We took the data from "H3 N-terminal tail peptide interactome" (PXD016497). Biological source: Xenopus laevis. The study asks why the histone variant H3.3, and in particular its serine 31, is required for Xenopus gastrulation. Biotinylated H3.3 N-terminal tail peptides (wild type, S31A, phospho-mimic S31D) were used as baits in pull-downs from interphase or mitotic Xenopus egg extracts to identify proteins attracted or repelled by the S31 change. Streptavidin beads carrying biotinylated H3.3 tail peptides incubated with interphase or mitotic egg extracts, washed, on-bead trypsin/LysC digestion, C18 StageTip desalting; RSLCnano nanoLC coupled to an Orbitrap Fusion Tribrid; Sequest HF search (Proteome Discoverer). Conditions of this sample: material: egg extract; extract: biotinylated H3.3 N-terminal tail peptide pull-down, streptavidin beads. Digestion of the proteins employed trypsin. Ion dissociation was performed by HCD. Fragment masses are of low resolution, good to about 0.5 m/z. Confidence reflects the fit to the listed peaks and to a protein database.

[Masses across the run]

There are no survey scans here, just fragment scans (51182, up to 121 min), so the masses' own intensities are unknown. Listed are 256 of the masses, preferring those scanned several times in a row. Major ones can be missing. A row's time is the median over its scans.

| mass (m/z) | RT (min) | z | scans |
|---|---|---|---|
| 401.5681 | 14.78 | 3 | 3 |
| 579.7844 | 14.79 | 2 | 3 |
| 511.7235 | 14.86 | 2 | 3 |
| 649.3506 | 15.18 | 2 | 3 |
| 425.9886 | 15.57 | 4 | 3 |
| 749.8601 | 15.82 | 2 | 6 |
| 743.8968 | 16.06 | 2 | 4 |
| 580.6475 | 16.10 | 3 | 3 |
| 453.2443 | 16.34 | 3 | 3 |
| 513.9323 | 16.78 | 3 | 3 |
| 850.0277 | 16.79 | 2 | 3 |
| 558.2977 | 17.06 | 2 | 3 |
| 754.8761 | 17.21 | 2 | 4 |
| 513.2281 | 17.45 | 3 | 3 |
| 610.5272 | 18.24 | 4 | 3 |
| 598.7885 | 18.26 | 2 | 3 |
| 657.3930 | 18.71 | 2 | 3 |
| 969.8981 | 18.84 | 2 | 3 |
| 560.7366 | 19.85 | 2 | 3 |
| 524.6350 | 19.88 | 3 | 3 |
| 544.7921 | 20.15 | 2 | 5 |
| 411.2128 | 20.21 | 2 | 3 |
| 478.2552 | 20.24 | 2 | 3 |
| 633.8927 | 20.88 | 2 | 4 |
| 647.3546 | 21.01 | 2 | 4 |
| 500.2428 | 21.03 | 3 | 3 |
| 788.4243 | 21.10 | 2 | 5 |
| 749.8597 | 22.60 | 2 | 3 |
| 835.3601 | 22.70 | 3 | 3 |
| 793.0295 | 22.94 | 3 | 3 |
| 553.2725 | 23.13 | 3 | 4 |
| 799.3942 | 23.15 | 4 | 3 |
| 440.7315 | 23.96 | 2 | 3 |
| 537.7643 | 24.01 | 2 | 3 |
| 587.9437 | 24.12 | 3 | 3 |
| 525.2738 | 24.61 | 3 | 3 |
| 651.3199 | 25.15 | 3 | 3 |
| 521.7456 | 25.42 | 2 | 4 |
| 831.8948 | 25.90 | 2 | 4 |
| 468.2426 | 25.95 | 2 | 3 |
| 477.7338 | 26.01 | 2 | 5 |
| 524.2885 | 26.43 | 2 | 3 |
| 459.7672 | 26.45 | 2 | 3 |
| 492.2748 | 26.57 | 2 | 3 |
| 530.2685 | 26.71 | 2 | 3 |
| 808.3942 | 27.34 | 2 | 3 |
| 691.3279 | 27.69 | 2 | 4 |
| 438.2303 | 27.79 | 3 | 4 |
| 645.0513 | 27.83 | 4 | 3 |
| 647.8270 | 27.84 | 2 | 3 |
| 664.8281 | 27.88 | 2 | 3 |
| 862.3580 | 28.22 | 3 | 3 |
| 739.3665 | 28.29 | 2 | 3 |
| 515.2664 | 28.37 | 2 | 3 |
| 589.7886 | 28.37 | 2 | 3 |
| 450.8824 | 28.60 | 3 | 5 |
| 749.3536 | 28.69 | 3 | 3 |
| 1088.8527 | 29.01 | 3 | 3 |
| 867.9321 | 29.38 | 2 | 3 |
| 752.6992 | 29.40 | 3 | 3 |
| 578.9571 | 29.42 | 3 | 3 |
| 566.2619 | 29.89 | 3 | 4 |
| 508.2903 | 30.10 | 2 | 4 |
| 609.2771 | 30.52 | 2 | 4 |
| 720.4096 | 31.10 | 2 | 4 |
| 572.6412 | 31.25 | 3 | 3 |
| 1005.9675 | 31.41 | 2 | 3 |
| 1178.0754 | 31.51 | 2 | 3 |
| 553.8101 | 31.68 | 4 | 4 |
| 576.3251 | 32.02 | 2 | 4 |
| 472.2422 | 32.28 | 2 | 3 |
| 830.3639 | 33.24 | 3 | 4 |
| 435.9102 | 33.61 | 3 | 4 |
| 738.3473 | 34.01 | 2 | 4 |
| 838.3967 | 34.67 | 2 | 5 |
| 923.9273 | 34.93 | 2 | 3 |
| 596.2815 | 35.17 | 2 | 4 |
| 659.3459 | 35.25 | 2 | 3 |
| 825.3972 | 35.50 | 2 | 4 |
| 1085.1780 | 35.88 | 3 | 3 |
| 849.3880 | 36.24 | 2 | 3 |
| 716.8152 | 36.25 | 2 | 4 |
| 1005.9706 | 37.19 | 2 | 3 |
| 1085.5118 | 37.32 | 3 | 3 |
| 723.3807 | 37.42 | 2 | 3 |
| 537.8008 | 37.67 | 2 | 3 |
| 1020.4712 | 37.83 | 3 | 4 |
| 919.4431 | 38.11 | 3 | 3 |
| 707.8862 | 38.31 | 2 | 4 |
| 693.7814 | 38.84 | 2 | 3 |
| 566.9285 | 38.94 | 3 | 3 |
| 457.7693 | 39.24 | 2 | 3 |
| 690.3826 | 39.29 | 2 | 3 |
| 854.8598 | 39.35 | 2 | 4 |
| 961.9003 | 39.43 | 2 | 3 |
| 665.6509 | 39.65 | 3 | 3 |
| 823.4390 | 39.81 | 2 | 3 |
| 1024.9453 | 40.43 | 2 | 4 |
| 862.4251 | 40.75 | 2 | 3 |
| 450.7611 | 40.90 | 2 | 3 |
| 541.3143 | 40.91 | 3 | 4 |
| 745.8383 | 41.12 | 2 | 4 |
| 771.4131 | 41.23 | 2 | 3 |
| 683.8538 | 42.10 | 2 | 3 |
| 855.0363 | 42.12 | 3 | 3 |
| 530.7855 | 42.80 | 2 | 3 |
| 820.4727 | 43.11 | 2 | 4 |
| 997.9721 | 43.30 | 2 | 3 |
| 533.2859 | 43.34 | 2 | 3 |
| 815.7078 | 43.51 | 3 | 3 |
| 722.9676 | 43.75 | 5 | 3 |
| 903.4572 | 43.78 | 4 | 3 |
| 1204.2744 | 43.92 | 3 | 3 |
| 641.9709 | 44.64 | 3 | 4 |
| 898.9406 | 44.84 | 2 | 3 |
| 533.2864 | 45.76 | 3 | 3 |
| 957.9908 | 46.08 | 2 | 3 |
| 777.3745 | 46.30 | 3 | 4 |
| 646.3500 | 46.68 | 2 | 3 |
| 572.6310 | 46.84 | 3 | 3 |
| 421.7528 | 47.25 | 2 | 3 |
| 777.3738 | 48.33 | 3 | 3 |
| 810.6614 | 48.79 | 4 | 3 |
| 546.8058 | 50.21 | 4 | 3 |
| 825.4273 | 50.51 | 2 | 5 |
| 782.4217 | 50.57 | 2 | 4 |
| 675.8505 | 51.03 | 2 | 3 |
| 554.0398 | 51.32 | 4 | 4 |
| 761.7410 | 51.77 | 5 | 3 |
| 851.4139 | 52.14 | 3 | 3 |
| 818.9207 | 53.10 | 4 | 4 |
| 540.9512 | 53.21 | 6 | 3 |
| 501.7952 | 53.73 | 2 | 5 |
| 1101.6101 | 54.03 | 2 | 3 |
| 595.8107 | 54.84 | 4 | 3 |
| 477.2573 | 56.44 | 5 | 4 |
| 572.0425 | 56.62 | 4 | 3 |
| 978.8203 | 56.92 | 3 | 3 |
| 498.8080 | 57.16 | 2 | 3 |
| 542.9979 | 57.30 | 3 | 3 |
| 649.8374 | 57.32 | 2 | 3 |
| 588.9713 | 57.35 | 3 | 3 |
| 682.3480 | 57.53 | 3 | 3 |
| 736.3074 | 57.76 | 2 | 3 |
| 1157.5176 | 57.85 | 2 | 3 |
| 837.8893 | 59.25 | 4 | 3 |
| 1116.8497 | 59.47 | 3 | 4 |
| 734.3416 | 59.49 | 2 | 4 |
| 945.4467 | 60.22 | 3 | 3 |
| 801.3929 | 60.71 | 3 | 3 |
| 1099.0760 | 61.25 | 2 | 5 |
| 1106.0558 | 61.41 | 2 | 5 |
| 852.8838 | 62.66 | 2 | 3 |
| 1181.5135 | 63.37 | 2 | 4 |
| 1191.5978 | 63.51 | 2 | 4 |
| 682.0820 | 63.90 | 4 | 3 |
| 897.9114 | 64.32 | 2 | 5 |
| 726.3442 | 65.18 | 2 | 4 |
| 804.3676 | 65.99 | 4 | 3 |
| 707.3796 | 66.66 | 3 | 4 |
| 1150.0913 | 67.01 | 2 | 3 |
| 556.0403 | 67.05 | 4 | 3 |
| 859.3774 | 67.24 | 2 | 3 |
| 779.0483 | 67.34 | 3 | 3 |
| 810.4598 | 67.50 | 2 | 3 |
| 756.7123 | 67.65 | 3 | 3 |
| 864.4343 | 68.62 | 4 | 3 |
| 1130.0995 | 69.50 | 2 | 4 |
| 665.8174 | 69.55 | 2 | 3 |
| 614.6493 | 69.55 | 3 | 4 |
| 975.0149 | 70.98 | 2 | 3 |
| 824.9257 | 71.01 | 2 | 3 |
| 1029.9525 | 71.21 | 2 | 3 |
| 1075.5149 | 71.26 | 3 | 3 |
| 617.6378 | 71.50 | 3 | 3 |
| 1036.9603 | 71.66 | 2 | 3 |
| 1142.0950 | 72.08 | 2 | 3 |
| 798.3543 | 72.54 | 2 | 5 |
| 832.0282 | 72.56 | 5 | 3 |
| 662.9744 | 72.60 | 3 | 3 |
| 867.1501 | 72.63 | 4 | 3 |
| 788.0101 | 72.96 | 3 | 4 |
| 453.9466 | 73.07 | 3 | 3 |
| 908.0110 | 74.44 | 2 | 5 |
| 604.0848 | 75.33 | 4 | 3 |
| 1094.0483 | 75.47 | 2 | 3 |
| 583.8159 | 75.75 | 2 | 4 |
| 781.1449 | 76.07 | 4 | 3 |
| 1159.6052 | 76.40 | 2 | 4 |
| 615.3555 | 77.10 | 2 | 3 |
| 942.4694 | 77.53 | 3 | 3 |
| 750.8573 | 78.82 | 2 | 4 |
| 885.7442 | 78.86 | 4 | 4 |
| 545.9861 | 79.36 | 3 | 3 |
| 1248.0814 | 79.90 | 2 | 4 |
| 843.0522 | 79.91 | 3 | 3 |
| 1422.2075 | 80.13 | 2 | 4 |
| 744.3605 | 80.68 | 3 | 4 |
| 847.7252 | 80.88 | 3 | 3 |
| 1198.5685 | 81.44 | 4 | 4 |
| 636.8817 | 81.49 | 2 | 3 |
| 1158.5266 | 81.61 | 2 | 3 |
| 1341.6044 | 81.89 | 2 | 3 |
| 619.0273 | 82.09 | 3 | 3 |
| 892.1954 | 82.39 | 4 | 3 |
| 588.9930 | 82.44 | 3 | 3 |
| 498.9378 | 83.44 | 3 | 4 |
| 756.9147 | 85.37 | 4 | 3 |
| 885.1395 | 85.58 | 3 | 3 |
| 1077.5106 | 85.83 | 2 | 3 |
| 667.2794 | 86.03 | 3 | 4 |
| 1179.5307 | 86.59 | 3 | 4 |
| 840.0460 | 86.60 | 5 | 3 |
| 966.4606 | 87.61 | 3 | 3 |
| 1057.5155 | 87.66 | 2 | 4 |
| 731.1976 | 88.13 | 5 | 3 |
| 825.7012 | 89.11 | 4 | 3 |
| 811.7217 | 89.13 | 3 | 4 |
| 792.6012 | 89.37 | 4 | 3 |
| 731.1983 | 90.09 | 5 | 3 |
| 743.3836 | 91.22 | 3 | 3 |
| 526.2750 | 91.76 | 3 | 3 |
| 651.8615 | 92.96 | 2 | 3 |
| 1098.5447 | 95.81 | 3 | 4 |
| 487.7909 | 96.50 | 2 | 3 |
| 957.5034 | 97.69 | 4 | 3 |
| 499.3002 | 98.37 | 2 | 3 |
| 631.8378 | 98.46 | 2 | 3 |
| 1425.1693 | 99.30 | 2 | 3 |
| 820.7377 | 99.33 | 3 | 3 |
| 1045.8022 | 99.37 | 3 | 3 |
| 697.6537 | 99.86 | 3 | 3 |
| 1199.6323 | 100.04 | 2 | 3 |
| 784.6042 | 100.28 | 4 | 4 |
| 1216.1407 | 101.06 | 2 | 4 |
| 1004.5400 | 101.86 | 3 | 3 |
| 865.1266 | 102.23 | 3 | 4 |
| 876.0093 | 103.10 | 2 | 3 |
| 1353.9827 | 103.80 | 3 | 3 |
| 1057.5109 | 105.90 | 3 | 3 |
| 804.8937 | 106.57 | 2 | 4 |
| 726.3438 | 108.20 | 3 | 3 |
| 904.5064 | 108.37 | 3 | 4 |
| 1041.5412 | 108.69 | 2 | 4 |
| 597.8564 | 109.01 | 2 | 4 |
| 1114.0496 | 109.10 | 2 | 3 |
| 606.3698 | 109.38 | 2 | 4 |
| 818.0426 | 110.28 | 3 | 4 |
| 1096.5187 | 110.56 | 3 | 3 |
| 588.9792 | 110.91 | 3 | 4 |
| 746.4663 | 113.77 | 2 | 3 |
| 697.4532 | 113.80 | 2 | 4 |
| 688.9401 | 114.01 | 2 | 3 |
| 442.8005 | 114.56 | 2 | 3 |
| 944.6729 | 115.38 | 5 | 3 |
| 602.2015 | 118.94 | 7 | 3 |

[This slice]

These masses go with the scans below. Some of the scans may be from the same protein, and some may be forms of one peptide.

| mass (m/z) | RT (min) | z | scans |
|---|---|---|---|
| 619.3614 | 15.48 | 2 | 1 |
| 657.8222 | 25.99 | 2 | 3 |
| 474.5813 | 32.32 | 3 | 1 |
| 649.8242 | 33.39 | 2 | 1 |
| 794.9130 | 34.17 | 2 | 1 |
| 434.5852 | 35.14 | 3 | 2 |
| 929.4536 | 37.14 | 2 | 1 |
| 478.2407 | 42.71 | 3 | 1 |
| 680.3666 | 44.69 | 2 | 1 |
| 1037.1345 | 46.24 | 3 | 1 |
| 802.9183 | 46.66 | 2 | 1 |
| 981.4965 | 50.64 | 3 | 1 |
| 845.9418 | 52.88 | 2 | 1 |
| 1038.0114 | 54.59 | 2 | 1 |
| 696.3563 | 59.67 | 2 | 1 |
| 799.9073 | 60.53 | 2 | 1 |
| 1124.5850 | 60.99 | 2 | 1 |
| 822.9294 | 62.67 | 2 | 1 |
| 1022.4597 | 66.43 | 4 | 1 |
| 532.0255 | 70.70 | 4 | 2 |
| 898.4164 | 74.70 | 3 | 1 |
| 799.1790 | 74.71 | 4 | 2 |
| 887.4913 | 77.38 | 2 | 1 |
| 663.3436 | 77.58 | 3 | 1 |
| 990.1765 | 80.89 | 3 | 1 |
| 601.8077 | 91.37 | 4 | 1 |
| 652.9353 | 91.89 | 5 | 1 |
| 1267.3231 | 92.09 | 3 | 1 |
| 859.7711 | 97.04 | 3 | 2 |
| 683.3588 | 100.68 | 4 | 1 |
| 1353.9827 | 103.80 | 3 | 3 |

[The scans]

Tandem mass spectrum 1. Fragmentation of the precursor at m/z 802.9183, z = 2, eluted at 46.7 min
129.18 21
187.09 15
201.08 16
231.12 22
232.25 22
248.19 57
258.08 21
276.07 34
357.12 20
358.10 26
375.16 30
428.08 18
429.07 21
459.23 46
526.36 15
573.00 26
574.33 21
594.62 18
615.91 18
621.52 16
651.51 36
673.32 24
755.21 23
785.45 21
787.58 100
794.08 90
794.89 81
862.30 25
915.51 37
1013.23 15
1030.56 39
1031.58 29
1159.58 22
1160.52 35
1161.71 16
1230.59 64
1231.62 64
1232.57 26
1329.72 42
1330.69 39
Best match: QFVAEDLEVDVKGR, confident, 99%
From: Dehydrogenase/reductase (SDR family) member 12 L homeolog (dhrs12.L, Q66J66)
Matched peaks:
459.23: y4
574.33: y5
915.51: y8
1030.56: y9
1159.58: y10
1230.59: y11
615.91: y11++
1329.72: y12
276.07: b2
375.16: b3
258.08: b2-H2O
357.12: b3-H2O
358.10: b3-NH3
428.08: b4-H2O
429.07: b4-NH3
248.19: a2
673.32: b6-NH3 or y6
785.45: y7-NH3 or b7-H2O
794.08: parent-H2O++
1330.69: y12 13C

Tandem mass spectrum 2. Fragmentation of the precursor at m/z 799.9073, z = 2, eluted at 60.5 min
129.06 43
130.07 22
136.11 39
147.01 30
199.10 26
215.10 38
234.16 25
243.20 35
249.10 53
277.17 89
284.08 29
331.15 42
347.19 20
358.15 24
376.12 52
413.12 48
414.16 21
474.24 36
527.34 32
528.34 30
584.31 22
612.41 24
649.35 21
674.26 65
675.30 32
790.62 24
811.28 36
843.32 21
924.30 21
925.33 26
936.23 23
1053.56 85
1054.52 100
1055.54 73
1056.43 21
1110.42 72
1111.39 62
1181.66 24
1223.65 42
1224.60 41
Best match: EFVIGELHPDDLSK, confident, 99%
From: Cytochrome b5 (cyb5a.L, Q6DE13)
Matched peaks:
147.01: y1
234.16: y2
347.19: y3
674.26: y6
811.28: y7
924.30: y8
1053.56: y9
527.34: y9++
1110.42: y10
1223.65: y11
612.41: y11++
277.17: b2
376.12: b3
925.33: b8
129.06: y1-H2O
358.15: b3-H2O
249.10: a2
790.62: parent-H2O++
1111.39: y10 13C

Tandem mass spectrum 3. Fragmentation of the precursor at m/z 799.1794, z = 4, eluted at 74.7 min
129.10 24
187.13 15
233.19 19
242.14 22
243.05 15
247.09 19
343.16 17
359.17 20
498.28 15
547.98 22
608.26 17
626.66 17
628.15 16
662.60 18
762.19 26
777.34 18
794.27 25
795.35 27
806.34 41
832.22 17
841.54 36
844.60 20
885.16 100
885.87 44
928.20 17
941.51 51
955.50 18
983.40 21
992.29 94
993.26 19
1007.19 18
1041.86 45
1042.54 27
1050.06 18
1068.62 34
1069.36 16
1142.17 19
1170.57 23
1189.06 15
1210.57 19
Best match: (pyro)-QDGSLSSRAATDLLLAWNPICLGLVEGIIGK, tentative, 50%; WRLQM(ox)PLESSFFFGKILFQNSTIFIK, doubtful, 10%
From: Phosphatidylinositide phosphatase SAC2 (XELAEV_18034298mg, A0A974CDN7), if the peptide is right
Matched peaks (best match):
885.87: y9
806.34: y15++
955.50: y18++
1069.36: y20++
885.16: b17++
129.10: y1-H2O
187.13: y2-NH3
343.16: a4

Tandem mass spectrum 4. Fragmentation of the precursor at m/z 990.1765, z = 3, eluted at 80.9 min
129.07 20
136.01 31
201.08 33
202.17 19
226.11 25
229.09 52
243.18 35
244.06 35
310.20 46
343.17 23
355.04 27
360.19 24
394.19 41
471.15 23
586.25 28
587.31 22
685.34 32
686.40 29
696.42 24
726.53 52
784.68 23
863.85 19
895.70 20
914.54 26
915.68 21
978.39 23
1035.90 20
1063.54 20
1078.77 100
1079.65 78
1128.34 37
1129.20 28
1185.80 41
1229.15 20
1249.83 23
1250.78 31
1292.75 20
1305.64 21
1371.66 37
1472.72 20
Best match: VENQENVSNLEITDTELKQVVYIYK, fairly confident, 90%
From: Adenylyl cyclase-associated protein 1 (cap1.L, Q6DE60)
Matched peaks:
310.20: y2
586.25: y4
685.34: y5
978.39: y16++
1078.77: y18++
1128.34: y19++
1249.83: y21++
914.54: y23+++
229.09: b2
343.17: b3
471.15: b4
129.07: y1-H2O
201.08: a2
136.01: imm Y

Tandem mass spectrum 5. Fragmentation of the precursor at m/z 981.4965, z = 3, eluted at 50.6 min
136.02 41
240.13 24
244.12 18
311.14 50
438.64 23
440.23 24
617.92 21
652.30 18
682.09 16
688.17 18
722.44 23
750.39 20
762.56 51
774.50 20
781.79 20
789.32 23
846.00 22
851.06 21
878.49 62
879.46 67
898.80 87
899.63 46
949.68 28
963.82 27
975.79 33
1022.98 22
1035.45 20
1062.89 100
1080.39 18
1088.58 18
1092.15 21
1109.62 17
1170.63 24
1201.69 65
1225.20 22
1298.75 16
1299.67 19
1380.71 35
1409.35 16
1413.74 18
Best match: QQAQFTNPETPGYVGFANLPNQVHRK at M+1, fairly confident, 90%
From: Septin-2A (sept2-a, Q9DE33) (or a close relative)
Matched peaks:
440.23: y3
878.49: y7
1380.71: y12
898.80: y16++
949.68: y17++
1062.89: y19++
1299.67: b12
781.79: b14++
1088.58: y9-NH3
1298.75: y23-H2O++
240.13: b2-NH3
311.14: b3-NH3
136.02: imm Y

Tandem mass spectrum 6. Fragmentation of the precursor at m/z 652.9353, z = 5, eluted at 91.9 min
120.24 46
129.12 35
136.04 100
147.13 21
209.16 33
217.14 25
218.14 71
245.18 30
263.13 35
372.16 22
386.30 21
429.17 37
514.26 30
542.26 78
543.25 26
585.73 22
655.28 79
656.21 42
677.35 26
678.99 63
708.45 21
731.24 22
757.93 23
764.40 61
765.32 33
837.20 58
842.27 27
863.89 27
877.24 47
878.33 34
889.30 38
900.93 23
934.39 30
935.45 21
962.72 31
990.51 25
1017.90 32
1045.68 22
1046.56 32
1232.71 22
Best match: AHYGLLFDEYQGLAHLEALELLSKESDAK, confident, 99%
From: Protein FAM114A2 (XELAEV_18019985mg, A0A974D6Y5)
Matched peaks:
147.13: y1
218.14: y2
677.35: y6
764.40: y7
990.51: y9
1232.71: y11
842.27: y15++
585.73: y16+++
934.39: y17++
962.72: y18++
209.16: b2
372.16: b3
429.17: b4
542.26: b5
655.28: b6
1046.56: b9
757.93: b20+++
129.12: y1-H2O
514.26: a5
120.24: imm F
136.04: imm Y
543.25: b5 13C
656.21: b6 13C
765.32: y7 13C

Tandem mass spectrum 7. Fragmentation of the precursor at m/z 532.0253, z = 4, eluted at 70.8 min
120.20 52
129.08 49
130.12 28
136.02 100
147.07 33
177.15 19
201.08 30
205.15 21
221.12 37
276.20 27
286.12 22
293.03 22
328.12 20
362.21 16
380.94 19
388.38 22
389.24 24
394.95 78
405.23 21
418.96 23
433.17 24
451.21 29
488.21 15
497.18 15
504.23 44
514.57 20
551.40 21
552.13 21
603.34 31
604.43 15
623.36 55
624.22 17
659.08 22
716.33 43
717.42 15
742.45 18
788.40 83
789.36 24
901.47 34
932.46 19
Best match: HHISIAEIYESELVDIEK, confident, 99%
From: NSF attachment protein alpha L homeolog isoform X1 (napa.L, A0A8J0TI90)
Matched peaks:
147.07: y1
276.20: y2
389.24: y3
504.23: y4
603.34: y5
716.33: y6
932.46: y8
788.40: b7
394.95: b7++
901.47: b8
451.21: b8++
129.08: y1-H2O
136.02: imm Y
604.43: y5 13C
717.42: y6 13C
789.36: b7 13C

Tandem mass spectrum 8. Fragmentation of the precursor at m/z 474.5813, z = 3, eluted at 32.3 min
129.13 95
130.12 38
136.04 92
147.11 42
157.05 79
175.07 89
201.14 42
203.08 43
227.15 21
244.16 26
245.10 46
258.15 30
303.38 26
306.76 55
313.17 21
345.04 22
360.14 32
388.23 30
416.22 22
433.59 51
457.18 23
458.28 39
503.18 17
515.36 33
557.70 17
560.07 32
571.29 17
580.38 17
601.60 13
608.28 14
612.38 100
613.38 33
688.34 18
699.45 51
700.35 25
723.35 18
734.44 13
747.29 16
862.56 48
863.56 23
Best match: SDEDIYSPVLRK, confident, 99%
From: Nuclear pore complex protein Nup85 (nup85, Q68FJ0)
Matched peaks:
147.11: y1
416.22: y3
515.36: y4
258.15: y4++
612.38: y5
306.76: y5++
699.45: y6
862.56: y7
203.08: b2
723.35: b6
129.13: y1-H2O
175.07: a2
560.07: b10++ or b5
136.04: imm Y
613.38: y5 13C
700.35: y6 13C
863.56: y7 13C

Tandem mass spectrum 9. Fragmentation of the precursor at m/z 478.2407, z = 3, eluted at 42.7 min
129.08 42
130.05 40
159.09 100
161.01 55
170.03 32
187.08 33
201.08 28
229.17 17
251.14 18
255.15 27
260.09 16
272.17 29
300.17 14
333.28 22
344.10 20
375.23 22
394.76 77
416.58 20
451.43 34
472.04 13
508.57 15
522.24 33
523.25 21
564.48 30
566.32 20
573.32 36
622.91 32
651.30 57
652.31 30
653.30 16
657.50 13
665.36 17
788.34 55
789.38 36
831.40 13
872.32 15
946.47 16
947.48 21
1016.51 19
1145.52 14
Best match: TSVEDIHEFSIR, confident, 99%
From: Protein FAM114A2 (XELAEV_18019985mg, A0A974D6Y5)
Matched peaks:
375.23: y3
522.24: y4
651.30: y5
788.34: y6
394.76: y6++
451.43: y7++
1016.51: y8
508.57: y8++
622.91: y10++
657.50: y11-H2O++
161.01: a2
260.09: a3
564.48: b10-H2O++ or y9-H2O++
573.32: y9++ or b10++
1145.52: y9 or b10
652.31: y5 13C
789.38: y6 13C

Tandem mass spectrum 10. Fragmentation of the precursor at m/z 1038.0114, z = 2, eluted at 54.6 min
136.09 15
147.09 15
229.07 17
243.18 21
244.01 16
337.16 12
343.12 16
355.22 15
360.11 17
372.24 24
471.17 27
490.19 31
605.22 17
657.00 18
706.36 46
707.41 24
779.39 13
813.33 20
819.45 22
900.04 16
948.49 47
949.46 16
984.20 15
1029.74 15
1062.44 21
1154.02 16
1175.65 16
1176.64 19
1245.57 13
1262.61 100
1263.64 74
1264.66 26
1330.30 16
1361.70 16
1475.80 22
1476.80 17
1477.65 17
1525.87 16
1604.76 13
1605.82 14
Relative to scan 4, the neutral mass is about 893.50 Da lighter. Recurring here: scan 4's b2, b3 and b4.
Best match: VENQENVSNLEITDTELK, confident, 99%
From: Adenylyl cyclase-associated protein 1 (cap1.L, Q6DE60)
Matched peaks:
147.09: y1
490.19: y4
605.22: y5
706.36: y6
819.45: y7
948.49: y8
1175.65: y10
1262.61: y11
1361.70: y12
1475.80: y13
1604.76: y14
229.07: b2
343.12: b3
471.17: b4
813.33: b7
243.18: y2-NH3
372.24: y3-NH3
1245.57: y11-NH3
1029.74: parent-NH3++
707.41: y6 13C
949.46: y8 13C
1263.64: y11 13C
1476.80: y13 13C
1605.82: y14 13C

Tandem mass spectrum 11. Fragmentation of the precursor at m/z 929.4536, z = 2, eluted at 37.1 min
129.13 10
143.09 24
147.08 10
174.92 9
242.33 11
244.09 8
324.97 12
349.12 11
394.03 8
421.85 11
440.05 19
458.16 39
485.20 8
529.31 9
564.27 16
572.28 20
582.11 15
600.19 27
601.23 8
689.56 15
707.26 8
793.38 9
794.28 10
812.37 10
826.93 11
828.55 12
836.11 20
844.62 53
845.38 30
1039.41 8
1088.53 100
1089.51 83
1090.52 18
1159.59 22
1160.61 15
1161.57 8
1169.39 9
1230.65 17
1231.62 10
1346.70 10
Best match: AVPGSTDAAPGNIQTEAMK, fairly confident, 90%
From: Cell cycle associated protein 1 S homeolog isoform X1 (caprin1.S, A0A8J0V3B9)
Matched peaks:
147.08: y1
349.12: y3
707.26: y6
1088.53: y10
1159.59: y11
1230.65: y12
844.62: y17++
129.13: y1-H2O
394.03: b5-H2O
143.09: a2
485.20: a6
600.19: a7
1089.51: y10 13C
1160.61: y11 13C
1231.62: y12 13C

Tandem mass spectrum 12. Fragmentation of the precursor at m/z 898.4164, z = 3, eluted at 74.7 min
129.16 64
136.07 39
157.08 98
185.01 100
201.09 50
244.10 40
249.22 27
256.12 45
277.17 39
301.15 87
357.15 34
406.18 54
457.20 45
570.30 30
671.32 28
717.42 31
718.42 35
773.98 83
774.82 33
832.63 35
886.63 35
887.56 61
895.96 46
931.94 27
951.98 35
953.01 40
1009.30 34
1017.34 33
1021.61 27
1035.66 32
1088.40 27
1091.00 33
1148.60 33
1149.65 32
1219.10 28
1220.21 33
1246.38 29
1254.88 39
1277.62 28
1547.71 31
Best match: ALAEEFEIQ(deam)DGPDENGEMFLRPGK, tentative, 50%; ALAEEFEIQDGPDEN(deam)GEMFLRPGK, doubtful, 35%
From: Cytochrome c1, heme protein, mitochondrial (cyc1.L, Q7ZX80)
Matched peaks (best match):
301.15: y3
457.20: y4
570.30: y5
717.42: y6
1148.60: y10
1277.62: y11
773.98: y14++
895.96: y16++
1017.34: y18++
1219.10: y21++
1254.88: y22++
185.01: b2
256.12: b3
157.08: a2
1246.38: y22-H2O++ or y22-NH3++

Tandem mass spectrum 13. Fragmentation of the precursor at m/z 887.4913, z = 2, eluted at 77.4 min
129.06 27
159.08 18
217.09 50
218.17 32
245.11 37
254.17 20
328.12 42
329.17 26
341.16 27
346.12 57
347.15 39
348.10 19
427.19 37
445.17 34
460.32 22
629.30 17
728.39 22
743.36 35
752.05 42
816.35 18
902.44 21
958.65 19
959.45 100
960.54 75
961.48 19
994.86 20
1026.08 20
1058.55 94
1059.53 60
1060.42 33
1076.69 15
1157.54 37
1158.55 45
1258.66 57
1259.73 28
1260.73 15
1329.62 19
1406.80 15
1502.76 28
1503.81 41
Best match: ASIPFTVVGSNQLIEAK, confident, 99%
From: Septin-2A (sept2-a, Q9DE33) (or a close relative)
Matched peaks:
460.32: y4
902.44: y8
959.45: y9
1058.55: y10
1157.54: y11
1258.66: y12
1502.76: y14
752.05: y14++
159.08: b2
129.06: y1-H2O
254.17: b3-H2O
341.16: a4
960.54: y9 13C
1059.53: y10 13C
1259.73: y12 13C

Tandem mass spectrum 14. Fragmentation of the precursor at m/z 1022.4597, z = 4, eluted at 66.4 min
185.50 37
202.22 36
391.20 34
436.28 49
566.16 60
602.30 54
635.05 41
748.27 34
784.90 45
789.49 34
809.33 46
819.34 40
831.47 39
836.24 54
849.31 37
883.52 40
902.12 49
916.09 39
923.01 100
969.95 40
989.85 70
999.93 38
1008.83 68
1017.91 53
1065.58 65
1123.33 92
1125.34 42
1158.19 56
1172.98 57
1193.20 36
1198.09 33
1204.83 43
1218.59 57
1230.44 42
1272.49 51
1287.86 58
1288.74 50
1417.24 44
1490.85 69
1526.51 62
Best match: SNDGSYSLVLAGGYEDDVDNGNEFTYTGSGGRDLSGNKR, fairly confident, 90%
From: E3 ubiquitin-protein ligase UHRF1 (uhrf1, B6CHA3)
Matched peaks:
789.49: y7
784.90: y15++
923.01: y17++
1008.83: y19++
1123.33: y21++
1172.98: y22++
1230.44: y23++
1287.86: y24++
902.12: y25+++
1490.85: y28++
1526.51: y29++
202.22: b2

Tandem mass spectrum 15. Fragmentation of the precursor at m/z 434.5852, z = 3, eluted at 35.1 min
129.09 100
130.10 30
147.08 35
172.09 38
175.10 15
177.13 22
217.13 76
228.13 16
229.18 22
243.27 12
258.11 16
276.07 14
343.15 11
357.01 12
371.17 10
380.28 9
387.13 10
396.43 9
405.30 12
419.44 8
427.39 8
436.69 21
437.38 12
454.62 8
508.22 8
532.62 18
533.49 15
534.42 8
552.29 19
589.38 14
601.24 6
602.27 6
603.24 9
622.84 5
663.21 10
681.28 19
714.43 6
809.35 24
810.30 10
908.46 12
Best match: unidentified

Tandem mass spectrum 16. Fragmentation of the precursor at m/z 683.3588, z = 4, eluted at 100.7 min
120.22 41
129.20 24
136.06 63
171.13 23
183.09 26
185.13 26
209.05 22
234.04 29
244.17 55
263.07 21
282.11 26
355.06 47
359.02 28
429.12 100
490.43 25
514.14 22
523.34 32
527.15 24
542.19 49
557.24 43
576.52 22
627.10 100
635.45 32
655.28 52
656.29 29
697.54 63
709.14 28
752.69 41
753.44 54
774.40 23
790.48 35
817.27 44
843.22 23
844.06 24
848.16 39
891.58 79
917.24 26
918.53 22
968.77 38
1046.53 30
Against scan 6, this peptide measures about 530.23 Da lighter. Recurring here: that scan's b2, b4, b5, b6 and b9. Shifted by that mass, divided by the ion's charge: scan 6's y7 to 234.04 (y2 here), y18++ to 697.54 (y13++ here).
Best match: AHYGLLFDEYQGLAHLEALELLSK, fairly confident, 90%
From: Protein FAM114A2 (XELAEV_18019985mg, A0A974D6Y5)
Matched peaks:
234.04: y2
697.54: y13++
843.22: y15++
209.05: b2
429.12: b4
542.19: b5
655.28: b6
917.24: b8
1046.53: b9
774.40: a7
136.06: imm Y
656.29: b6 13C

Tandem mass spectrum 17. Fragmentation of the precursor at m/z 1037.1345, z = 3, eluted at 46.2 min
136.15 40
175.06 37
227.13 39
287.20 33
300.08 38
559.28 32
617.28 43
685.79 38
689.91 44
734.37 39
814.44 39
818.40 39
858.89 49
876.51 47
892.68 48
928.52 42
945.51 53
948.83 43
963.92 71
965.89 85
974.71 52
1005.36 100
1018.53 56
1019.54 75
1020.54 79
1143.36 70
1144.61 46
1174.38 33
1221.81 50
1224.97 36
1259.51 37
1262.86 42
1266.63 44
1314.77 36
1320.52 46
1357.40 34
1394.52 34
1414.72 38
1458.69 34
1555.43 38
Best match: no reliable match

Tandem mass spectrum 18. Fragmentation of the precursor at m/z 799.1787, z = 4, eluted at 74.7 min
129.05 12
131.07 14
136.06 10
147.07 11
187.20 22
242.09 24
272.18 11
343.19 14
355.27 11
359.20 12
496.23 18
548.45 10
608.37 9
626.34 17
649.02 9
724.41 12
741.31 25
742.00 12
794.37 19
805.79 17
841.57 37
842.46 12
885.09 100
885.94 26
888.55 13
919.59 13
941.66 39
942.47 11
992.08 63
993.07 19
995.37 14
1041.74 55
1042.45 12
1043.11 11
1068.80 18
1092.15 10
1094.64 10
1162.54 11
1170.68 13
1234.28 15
Best match: (pyro)-QDGSLSSRAATDLLLAWNPICLGLVEGIIGK, tentative, 60%
From: Phosphatidylinositide phosphatase SAC2 (XELAEV_18034298mg, A0A974CDN7), if the peptide is right
Matched peaks:
147.07: y1
841.57: y16++
1068.80: y20++
941.66: b18++ or y27+++

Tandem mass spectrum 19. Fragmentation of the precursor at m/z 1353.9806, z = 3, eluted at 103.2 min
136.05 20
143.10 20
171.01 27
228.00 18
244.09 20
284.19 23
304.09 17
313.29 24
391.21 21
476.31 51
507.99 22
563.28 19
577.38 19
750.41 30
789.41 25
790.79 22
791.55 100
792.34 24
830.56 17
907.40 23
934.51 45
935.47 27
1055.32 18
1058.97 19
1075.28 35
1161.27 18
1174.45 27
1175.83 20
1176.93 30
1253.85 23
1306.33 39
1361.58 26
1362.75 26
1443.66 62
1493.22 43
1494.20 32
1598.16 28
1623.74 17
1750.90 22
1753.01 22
Best match: GILGYTQDQVVSTDFN(deam)GDTHSSIFDADAGIALNENFVK, tentative, 60%; GILGYTQDQVVSTDFNGDTHSSIFDADAGIALNENFVK at M+1, doubtful, 20%
From: Glyceraldehyde-3-phosphate dehydrogenase (gapdh, P51469), if the peptide is right
Matched peaks (best match):
750.41: y6
934.51: y8
1175.83: y11
1361.58: y13
1623.74: y15
1161.27: y22++
1443.66: y27++
1493.22: y28++
171.01: b2
284.19: b3
1174.45: b11
1362.75: b13
228.00: y2-H2O
143.10: a2
476.31: a5
577.38: a6
1075.28: y20++ or b20++
1598.16: y30-NH3++ or y30-H2O++
136.05: imm Y
935.47: y8 13C

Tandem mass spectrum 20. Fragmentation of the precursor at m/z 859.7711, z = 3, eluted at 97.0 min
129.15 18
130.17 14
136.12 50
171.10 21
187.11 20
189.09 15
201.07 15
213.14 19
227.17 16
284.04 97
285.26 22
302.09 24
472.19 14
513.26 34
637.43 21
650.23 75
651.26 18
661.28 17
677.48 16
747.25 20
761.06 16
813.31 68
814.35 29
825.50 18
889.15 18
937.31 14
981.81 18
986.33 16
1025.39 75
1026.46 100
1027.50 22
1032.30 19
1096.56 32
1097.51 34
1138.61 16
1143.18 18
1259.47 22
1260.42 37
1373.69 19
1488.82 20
Best match: STLINSLFLTDLYAPDYPGPSHR, fairly confident, 90%
From: Septin-7 (septin7, Q6GLZ5)
Matched peaks:
650.23: y6
813.31: y7
1025.39: y9
513.26: y9++
1096.56: y10
1259.47: y11
981.81: y17++
1138.61: y20++
189.09: b2
302.09: b3
825.50: b15++
284.04: b3-H2O
136.12: imm Y
651.26: y6 13C
814.35: y7 13C

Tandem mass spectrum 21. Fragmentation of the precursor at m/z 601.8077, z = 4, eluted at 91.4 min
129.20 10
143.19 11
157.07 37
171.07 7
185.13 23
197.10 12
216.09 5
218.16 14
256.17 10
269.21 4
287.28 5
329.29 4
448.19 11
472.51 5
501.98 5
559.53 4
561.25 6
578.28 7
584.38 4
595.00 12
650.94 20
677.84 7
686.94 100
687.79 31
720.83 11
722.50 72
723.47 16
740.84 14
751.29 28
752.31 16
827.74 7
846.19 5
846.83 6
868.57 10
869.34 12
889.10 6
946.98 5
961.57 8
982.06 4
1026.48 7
Best match: QRLFTDVTLWAGNRSFPCHR, leaning, 80%
From: Kelch-like protein 25 (klhl25.S, A0A1L8GSH0), if the peptide is right
Matched peaks:
722.50: y12++
143.19: b2++
961.57: b8
946.98: b16++
157.07: y1-H2O

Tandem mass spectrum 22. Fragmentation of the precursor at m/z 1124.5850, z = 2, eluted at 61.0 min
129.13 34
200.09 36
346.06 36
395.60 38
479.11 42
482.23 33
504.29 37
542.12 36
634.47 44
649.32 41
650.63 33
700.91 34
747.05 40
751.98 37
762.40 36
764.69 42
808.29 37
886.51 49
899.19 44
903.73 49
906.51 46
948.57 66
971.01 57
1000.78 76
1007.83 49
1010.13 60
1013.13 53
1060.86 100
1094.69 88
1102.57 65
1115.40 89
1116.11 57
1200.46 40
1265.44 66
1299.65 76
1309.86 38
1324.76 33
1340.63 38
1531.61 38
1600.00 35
Best match: LRTEEQGADTVVWLGISSSAK at M+1, fairly confident, 90%
From: Dehydrogenase/reductase (SDR family) member 12 L homeolog (dhrs12.L, Q66J66)
Matched peaks:
479.11: y5
649.32: y7
762.40: y8
948.57: y9
1200.46: b11
1299.65: b12
129.13: y1-H2O
200.09: y2-H2O
482.23: b4-H2O
1115.40: parent-H2O++

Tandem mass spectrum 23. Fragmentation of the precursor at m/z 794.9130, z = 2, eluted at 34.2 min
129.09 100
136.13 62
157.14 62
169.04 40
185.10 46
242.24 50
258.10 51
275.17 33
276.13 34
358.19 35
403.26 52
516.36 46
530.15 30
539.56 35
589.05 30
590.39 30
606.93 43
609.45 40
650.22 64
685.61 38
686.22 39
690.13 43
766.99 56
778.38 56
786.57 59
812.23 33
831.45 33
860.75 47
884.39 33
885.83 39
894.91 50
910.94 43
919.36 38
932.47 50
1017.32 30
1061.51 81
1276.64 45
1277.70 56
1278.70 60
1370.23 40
Best match: ALQSQETDSLLQQK, confident, 99%
From: Histone-lysine N-methyltransferase EHMT2 isoform X1 (ehmt2.L, A0A8J0TJX1)
Matched peaks:
275.17: y2
403.26: y3
516.36: y4
831.45: y7
932.47: y8
1061.51: y9
1276.64: y11
185.10: b2
129.09: y1-H2O
157.14: a2

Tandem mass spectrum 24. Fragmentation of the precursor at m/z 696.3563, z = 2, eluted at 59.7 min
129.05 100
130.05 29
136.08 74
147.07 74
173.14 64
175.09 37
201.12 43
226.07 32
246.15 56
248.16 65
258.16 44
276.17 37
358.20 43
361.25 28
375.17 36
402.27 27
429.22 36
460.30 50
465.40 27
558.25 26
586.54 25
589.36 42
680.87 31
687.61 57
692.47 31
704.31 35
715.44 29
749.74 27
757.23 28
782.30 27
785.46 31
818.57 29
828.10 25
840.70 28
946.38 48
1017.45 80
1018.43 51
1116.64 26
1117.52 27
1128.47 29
Against scan 1, this peptide measures about 213.12 Da lighter. The peaks in common include that scan's b2 and b3. Moved by the same mass: scan 1's y4 to 246.15 (y2 here), y5 to 361.25 (y3 here), y10 to 946.38 (y8 here), y11 to 1017.45 (y9 here), y12 to 1116.64 (y10 here).
Best match: QFVAEDLEVDVK, confident, 99%
From: Dehydrogenase/reductase (SDR family) member 12 L homeolog (dhrs12.L, Q66J66)
Matched peaks:
147.07: y1
246.15: y2
361.25: y3
460.30: y4
589.36: y5
946.38: y8
1017.45: y9
1116.64: y10
276.17: b2
375.17: b3
129.05: y1-H2O
258.16: b2-H2O
358.20: b3-NH3
429.22: b4-NH3
558.25: b5-NH3
1128.47: b10-H2O
248.16: a2
687.61: parent-H2O++
1018.43: y9 13C

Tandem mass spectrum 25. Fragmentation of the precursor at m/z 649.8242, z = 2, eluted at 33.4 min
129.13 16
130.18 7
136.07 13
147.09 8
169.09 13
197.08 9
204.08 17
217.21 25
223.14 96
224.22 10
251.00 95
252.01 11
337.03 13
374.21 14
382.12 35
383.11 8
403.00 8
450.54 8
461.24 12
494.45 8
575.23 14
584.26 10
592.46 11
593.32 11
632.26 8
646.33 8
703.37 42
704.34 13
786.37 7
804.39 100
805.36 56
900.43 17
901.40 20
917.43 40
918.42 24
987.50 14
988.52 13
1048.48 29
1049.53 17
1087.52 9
Best match: SYMITGANSGIGK, confident, 99%
From: Dehydrogenase/reductase (SDR family) member 12 L homeolog (dhrs12.L, Q66J66)
Matched peaks:
147.09: y1
204.08: y2
374.21: y4
461.24: y5
575.23: y6
646.33: y7
703.37: y8
804.39: y9
403.00: y9++
917.43: y10
1048.48: y11
251.00: b2
382.12: b3
129.13: y1-H2O
786.37: y9-H2O
900.43: y10-NH3
223.14: a2
136.07: imm Y
383.11: b3 13C
704.34: y8 13C
805.36: y9 13C
918.42: y10 13C
1049.53: y11 13C

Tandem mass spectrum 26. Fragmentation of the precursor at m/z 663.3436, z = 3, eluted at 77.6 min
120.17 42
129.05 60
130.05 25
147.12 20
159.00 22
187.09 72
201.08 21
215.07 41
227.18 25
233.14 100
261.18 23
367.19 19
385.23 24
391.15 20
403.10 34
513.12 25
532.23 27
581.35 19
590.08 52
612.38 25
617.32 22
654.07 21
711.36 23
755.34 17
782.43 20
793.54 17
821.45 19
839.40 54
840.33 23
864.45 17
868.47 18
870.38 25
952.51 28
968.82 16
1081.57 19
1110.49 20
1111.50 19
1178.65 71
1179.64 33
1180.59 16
Best match: LFSAEDFPELGAVVQHTK, confident, 99%
From: Uncharacterized protein LOC108710055 (LOC108710055, A0A8J0UEI4)
Matched peaks:
147.12: y1
385.23: y3
513.12: y4
612.38: y5
711.36: y6
782.43: y7
839.40: y8
952.51: y9
1081.57: y10
1178.65: y11
590.08: y11++
864.45: y16++
261.18: b2
129.05: y1-H2O
367.19: y3-H2O
532.23: y10-H2O++
793.54: b15-H2O++
233.14: a2
120.17: imm F
840.33: y8 13C
1179.64: y11 13C

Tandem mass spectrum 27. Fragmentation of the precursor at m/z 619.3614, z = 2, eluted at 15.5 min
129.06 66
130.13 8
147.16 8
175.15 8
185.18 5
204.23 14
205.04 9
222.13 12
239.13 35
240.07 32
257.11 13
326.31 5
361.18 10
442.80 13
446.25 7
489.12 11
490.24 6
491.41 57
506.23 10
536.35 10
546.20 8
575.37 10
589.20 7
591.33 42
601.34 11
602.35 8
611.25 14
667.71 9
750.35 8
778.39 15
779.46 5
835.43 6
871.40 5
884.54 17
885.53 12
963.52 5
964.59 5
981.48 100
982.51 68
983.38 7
Best match: KQPPVLELEGK, confident, 99%
From: Adenylyl cyclase-associated protein 1 (cap1.L, Q6DE60)
Matched peaks:
147.16: y1
204.23: y2
446.25: y4
575.37: y5
884.54: y8
442.80: y8++
981.48: y9
491.41: y9++
257.11: b2
129.06: y1-H2O
963.52: y9-H2O
964.59: y9-NH3
239.13: b2-H2O
326.31: a3
611.25: parent-NH3++
885.53: y8 13C
982.51: y9 13C

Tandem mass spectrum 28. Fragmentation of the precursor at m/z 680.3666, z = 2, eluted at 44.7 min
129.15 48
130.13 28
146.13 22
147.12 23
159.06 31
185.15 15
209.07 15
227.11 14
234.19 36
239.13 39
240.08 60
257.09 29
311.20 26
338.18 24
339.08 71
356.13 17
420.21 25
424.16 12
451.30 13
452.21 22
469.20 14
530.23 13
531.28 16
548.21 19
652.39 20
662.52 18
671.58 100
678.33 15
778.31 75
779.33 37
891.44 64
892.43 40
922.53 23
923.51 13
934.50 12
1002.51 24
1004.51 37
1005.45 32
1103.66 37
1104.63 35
Best match: QQVILTEQWSK, confident, 99%
From: Dehydrogenase/reductase (SDR family) member 12 L homeolog (dhrs12.L, Q66J66)
Matched peaks:
147.12: y1
234.19: y2
420.21: y3
548.21: y4
778.31: y6
891.44: y7
1004.51: y8
1103.66: y9
257.09: b2
356.13: b3
469.20: b4
129.15: y1-H2O
530.23: y4-H2O
531.28: y4-NH3
239.13: b2-H2O
240.08: b2-NH3
338.18: b3-H2O
451.30: b4-H2O
452.21: b4-NH3
922.53: b8-H2O
339.08: y5++ or b3-NH3
671.58: parent-H2O++
159.06: imm W
779.33: y6 13C
892.43: y7 13C

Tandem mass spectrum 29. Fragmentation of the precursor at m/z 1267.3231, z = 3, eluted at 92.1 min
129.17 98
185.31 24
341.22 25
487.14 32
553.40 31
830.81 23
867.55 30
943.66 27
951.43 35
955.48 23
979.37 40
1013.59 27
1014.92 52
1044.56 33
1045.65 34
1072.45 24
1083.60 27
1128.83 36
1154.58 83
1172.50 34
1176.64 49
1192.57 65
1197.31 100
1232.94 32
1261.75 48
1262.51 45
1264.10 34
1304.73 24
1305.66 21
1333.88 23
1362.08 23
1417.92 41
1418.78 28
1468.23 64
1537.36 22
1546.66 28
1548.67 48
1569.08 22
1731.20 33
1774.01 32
Best match: IVKPN(deam)GEKPDEFESGISQALLELEMNSDLKAQLR, fairly confident, 85%
From: Small ribosomal subunit protein eS7 (rps7, P02362)
Matched peaks:
487.14: y4
1044.56: y9
1304.73: y11
1417.92: y12
1546.66: y13
830.81: y14++
1083.60: y29+++
341.22: b3
553.40: b5
867.55: b8
979.37: b18++
1014.92: b19++
1192.57: b22++
185.31: a2
1261.75: parent-H2O+++
1305.66: y11 13C

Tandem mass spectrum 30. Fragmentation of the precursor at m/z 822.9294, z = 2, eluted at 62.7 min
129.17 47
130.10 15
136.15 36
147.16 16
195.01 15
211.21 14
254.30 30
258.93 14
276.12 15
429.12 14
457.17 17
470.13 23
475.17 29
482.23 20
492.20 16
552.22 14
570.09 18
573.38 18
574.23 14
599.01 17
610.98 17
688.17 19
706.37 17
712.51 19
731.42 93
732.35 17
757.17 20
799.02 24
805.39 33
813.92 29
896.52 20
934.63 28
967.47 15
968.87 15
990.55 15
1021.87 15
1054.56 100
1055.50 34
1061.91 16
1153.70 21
Best match: QM(ox)TDVPLIPASDTLK, fairly confident, 90%
From: Nuclear pore complex protein Nup93 (nup93, Q7ZX96)
Matched peaks:
147.16: y1
731.42: y7
1054.56: y10
1153.70: y11
276.12: b2
492.20: b4
688.17: b6
129.17: y1-H2O
258.93: b2-NH3
475.17: b4-NH3
573.38: b5-H2O
896.52: b8-H2O
813.92: parent-H2O++
732.35: y7 13C
1055.50: y10 13C

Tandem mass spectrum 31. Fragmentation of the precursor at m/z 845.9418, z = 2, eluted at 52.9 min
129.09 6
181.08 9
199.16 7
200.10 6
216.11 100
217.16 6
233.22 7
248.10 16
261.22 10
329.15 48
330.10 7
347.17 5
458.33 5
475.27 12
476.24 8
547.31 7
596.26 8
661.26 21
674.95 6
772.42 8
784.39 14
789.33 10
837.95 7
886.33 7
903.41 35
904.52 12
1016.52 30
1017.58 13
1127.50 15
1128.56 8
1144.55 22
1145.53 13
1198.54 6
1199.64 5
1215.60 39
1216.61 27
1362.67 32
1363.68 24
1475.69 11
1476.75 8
Best match: SQLFAQLNQGENITK, confident, 99%
From: Adenylyl cyclase-associated protein 1 (cap1.L, Q6DE60)
Matched peaks:
248.10: y2
475.27: y4
661.26: y6
789.33: y7
903.41: y8
1016.52: y9
1144.55: y10
1215.60: y11
1362.67: y12
1475.69: y13
216.11: b2
329.15: b3
476.24: b4
547.31: b5
1216.61: b11
129.09: y1-H2O
772.42: y7-NH3
886.33: y8-NH3
1127.50: y10-NH3
199.16: b2-NH3
904.52: y8 13C
1017.58: y9 13C
1128.56: y10-NH3 13C
1145.53: y10 13C
1363.68: y12 13C
1476.75: y13 13C

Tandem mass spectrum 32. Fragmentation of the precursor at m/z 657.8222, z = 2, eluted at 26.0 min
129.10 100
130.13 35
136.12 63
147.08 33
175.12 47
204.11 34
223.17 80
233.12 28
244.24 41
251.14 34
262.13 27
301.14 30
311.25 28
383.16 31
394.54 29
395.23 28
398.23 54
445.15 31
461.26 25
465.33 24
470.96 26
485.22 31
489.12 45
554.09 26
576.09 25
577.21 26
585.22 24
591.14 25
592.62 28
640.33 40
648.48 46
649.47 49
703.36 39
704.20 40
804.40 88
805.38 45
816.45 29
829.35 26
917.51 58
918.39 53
Compared with scan 25, the neutral mass is about 16.00 Da heavier. Shared peaks include that scan's b2, y1, y2, y5, y8, y9 and y10. Moved by the same mass: scan 25's b3 to 398.23.
Best match: SYM(ox)ITGANSGIGK, confident, 99%
From: Dehydrogenase/reductase (SDR family) member 12 L homeolog (dhrs12.L, Q66J66)
Matched peaks:
147.08: y1
204.11: y2
461.26: y5
703.36: y8
804.40: y9
917.51: y10
251.14: b2
398.23: b3
129.10: y1-H2O
233.12: b2-H2O
223.17: a2
648.48: parent-H2O++
136.12: imm Y
805.38: y9 13C

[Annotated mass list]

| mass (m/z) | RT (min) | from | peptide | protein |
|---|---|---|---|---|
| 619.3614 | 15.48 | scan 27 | KQPPVLELEGK | cap1.L |
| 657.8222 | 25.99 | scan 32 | SYM(ox)ITGANSGIGK | dhrs12.L |
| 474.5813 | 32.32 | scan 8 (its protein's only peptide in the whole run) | SDEDIYSPVLRK | nup85 (rests on one peptide) |
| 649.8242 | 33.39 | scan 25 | SYMITGANSGIGK | dhrs12.L |
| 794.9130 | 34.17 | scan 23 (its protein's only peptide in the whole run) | ALQSQETDSLLQQK | ehmt2.L (rests on one peptide) |
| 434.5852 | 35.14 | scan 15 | unlabelled | - |
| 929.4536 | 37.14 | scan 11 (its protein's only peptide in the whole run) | AVPGSTDAAPGNIQTEAMK | caprin1.S (rests on one peptide) |
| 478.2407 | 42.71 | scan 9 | TSVEDIHEFSIR | Protein FAM114A2 (A0A974D6Y5) |
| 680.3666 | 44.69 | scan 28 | QQVILTEQWSK | dhrs12.L |
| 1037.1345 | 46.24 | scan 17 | unlabelled | - |
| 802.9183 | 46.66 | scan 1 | QFVAEDLEVDVKGR | dhrs12.L |
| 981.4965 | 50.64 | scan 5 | QQAQFTNPETPGYVGFANLPNQVHRK at M+1 | sept2-a (or a close relative) |
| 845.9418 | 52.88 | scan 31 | SQLFAQLNQGENITK | cap1.L |
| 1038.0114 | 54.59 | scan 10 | VENQENVSNLEITDTELK | cap1.L |
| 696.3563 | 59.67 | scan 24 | QFVAEDLEVDVK | dhrs12.L |
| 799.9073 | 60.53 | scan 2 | EFVIGELHPDDLSK | cyb5a.L |
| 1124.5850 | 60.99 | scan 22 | LRTEEQGADTVVWLGISSSAK at M+1 | dhrs12.L |
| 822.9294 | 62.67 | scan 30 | QM(ox)TDVPLIPASDTLK | nup93 |
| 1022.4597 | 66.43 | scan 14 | SNDGSYSLVLAGGYEDDVDNGNEFTYTGSGGRDLSGNKR | uhrf1 |
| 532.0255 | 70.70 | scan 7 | HHISIAEIYESELVDIEK | napa.L |
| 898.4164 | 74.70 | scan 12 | ALAEEFEIQ(deam)DGPDENGEMFLRPGK (site uncertain) | cyc1.L |
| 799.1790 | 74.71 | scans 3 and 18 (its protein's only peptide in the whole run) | (pyro)-QDGSLSSRAATDLLLAWNPICLGLVEGIIGK (uncertain) | Phosphatidylinositide phosphatase SAC2 (A0A974CDN7), if the peptide is right (rests on one peptide) |
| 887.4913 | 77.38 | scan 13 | ASIPFTVVGSNQLIEAK | sept2-a (or a close relative) |
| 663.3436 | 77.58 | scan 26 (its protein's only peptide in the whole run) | LFSAEDFPELGAVVQHTK | Uncharacterized protein LOC108710055 (A0A8J0UEI4) (rests on one peptide) |
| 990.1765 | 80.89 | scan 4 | VENQENVSNLEITDTELKQVVYIYK | cap1.L |
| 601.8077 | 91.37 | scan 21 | QRLFTDVTLWAGNRSFPCHR (uncertain) | klhl25.S, if the peptide is right |
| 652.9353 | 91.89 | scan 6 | AHYGLLFDEYQGLAHLEALELLSKESDAK | Protein FAM114A2 (A0A974D6Y5) |
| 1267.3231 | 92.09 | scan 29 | IVKPN(deam)GEKPDEFESGISQALLELEMNSDLKAQLR | rps7 |
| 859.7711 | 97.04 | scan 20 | STLINSLFLTDLYAPDYPGPSHR | septin7 |
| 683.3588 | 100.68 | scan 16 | AHYGLLFDEYQGLAHLEALELLSK | Protein FAM114A2 (A0A974D6Y5) |
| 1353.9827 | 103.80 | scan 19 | GILGYTQDQVVSTDFN(deam)GDTHSSIFDADAGIALNENFVK (uncertain) | gapdh, if the peptide is right |

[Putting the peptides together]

- Scans 1, 22, 24, 25, 28 and 32: 5 peptides of Dehydrogenase/reductase (SDR family) member 12 L homeolog (dhrs12.L, Q66J66). These scans cover residues 28-54, 207-217 and 252-272 of its 323 residues.
- Scans 4, 10, 27 and 31: 4 peptides of Adenylyl cyclase-associated protein 1 (cap1.L, Q6DE60). These scans cover residues 253-267, 318-328 and 332-356 of its 476 residues.
- Scans 5 and 13: 2 peptides of Septin-2A (sept2-a, Q9DE33). These scans cover residues 4-29 and 232-248 of its 356 residues. Each could also come from a close relative.
- Scans 6, 9 and 16: 3 peptides of Protein FAM114A2 (XELAEV_18019985mg, A0A974D6Y5). These scans cover residues 242-270 and 372-383 of its 491 residues.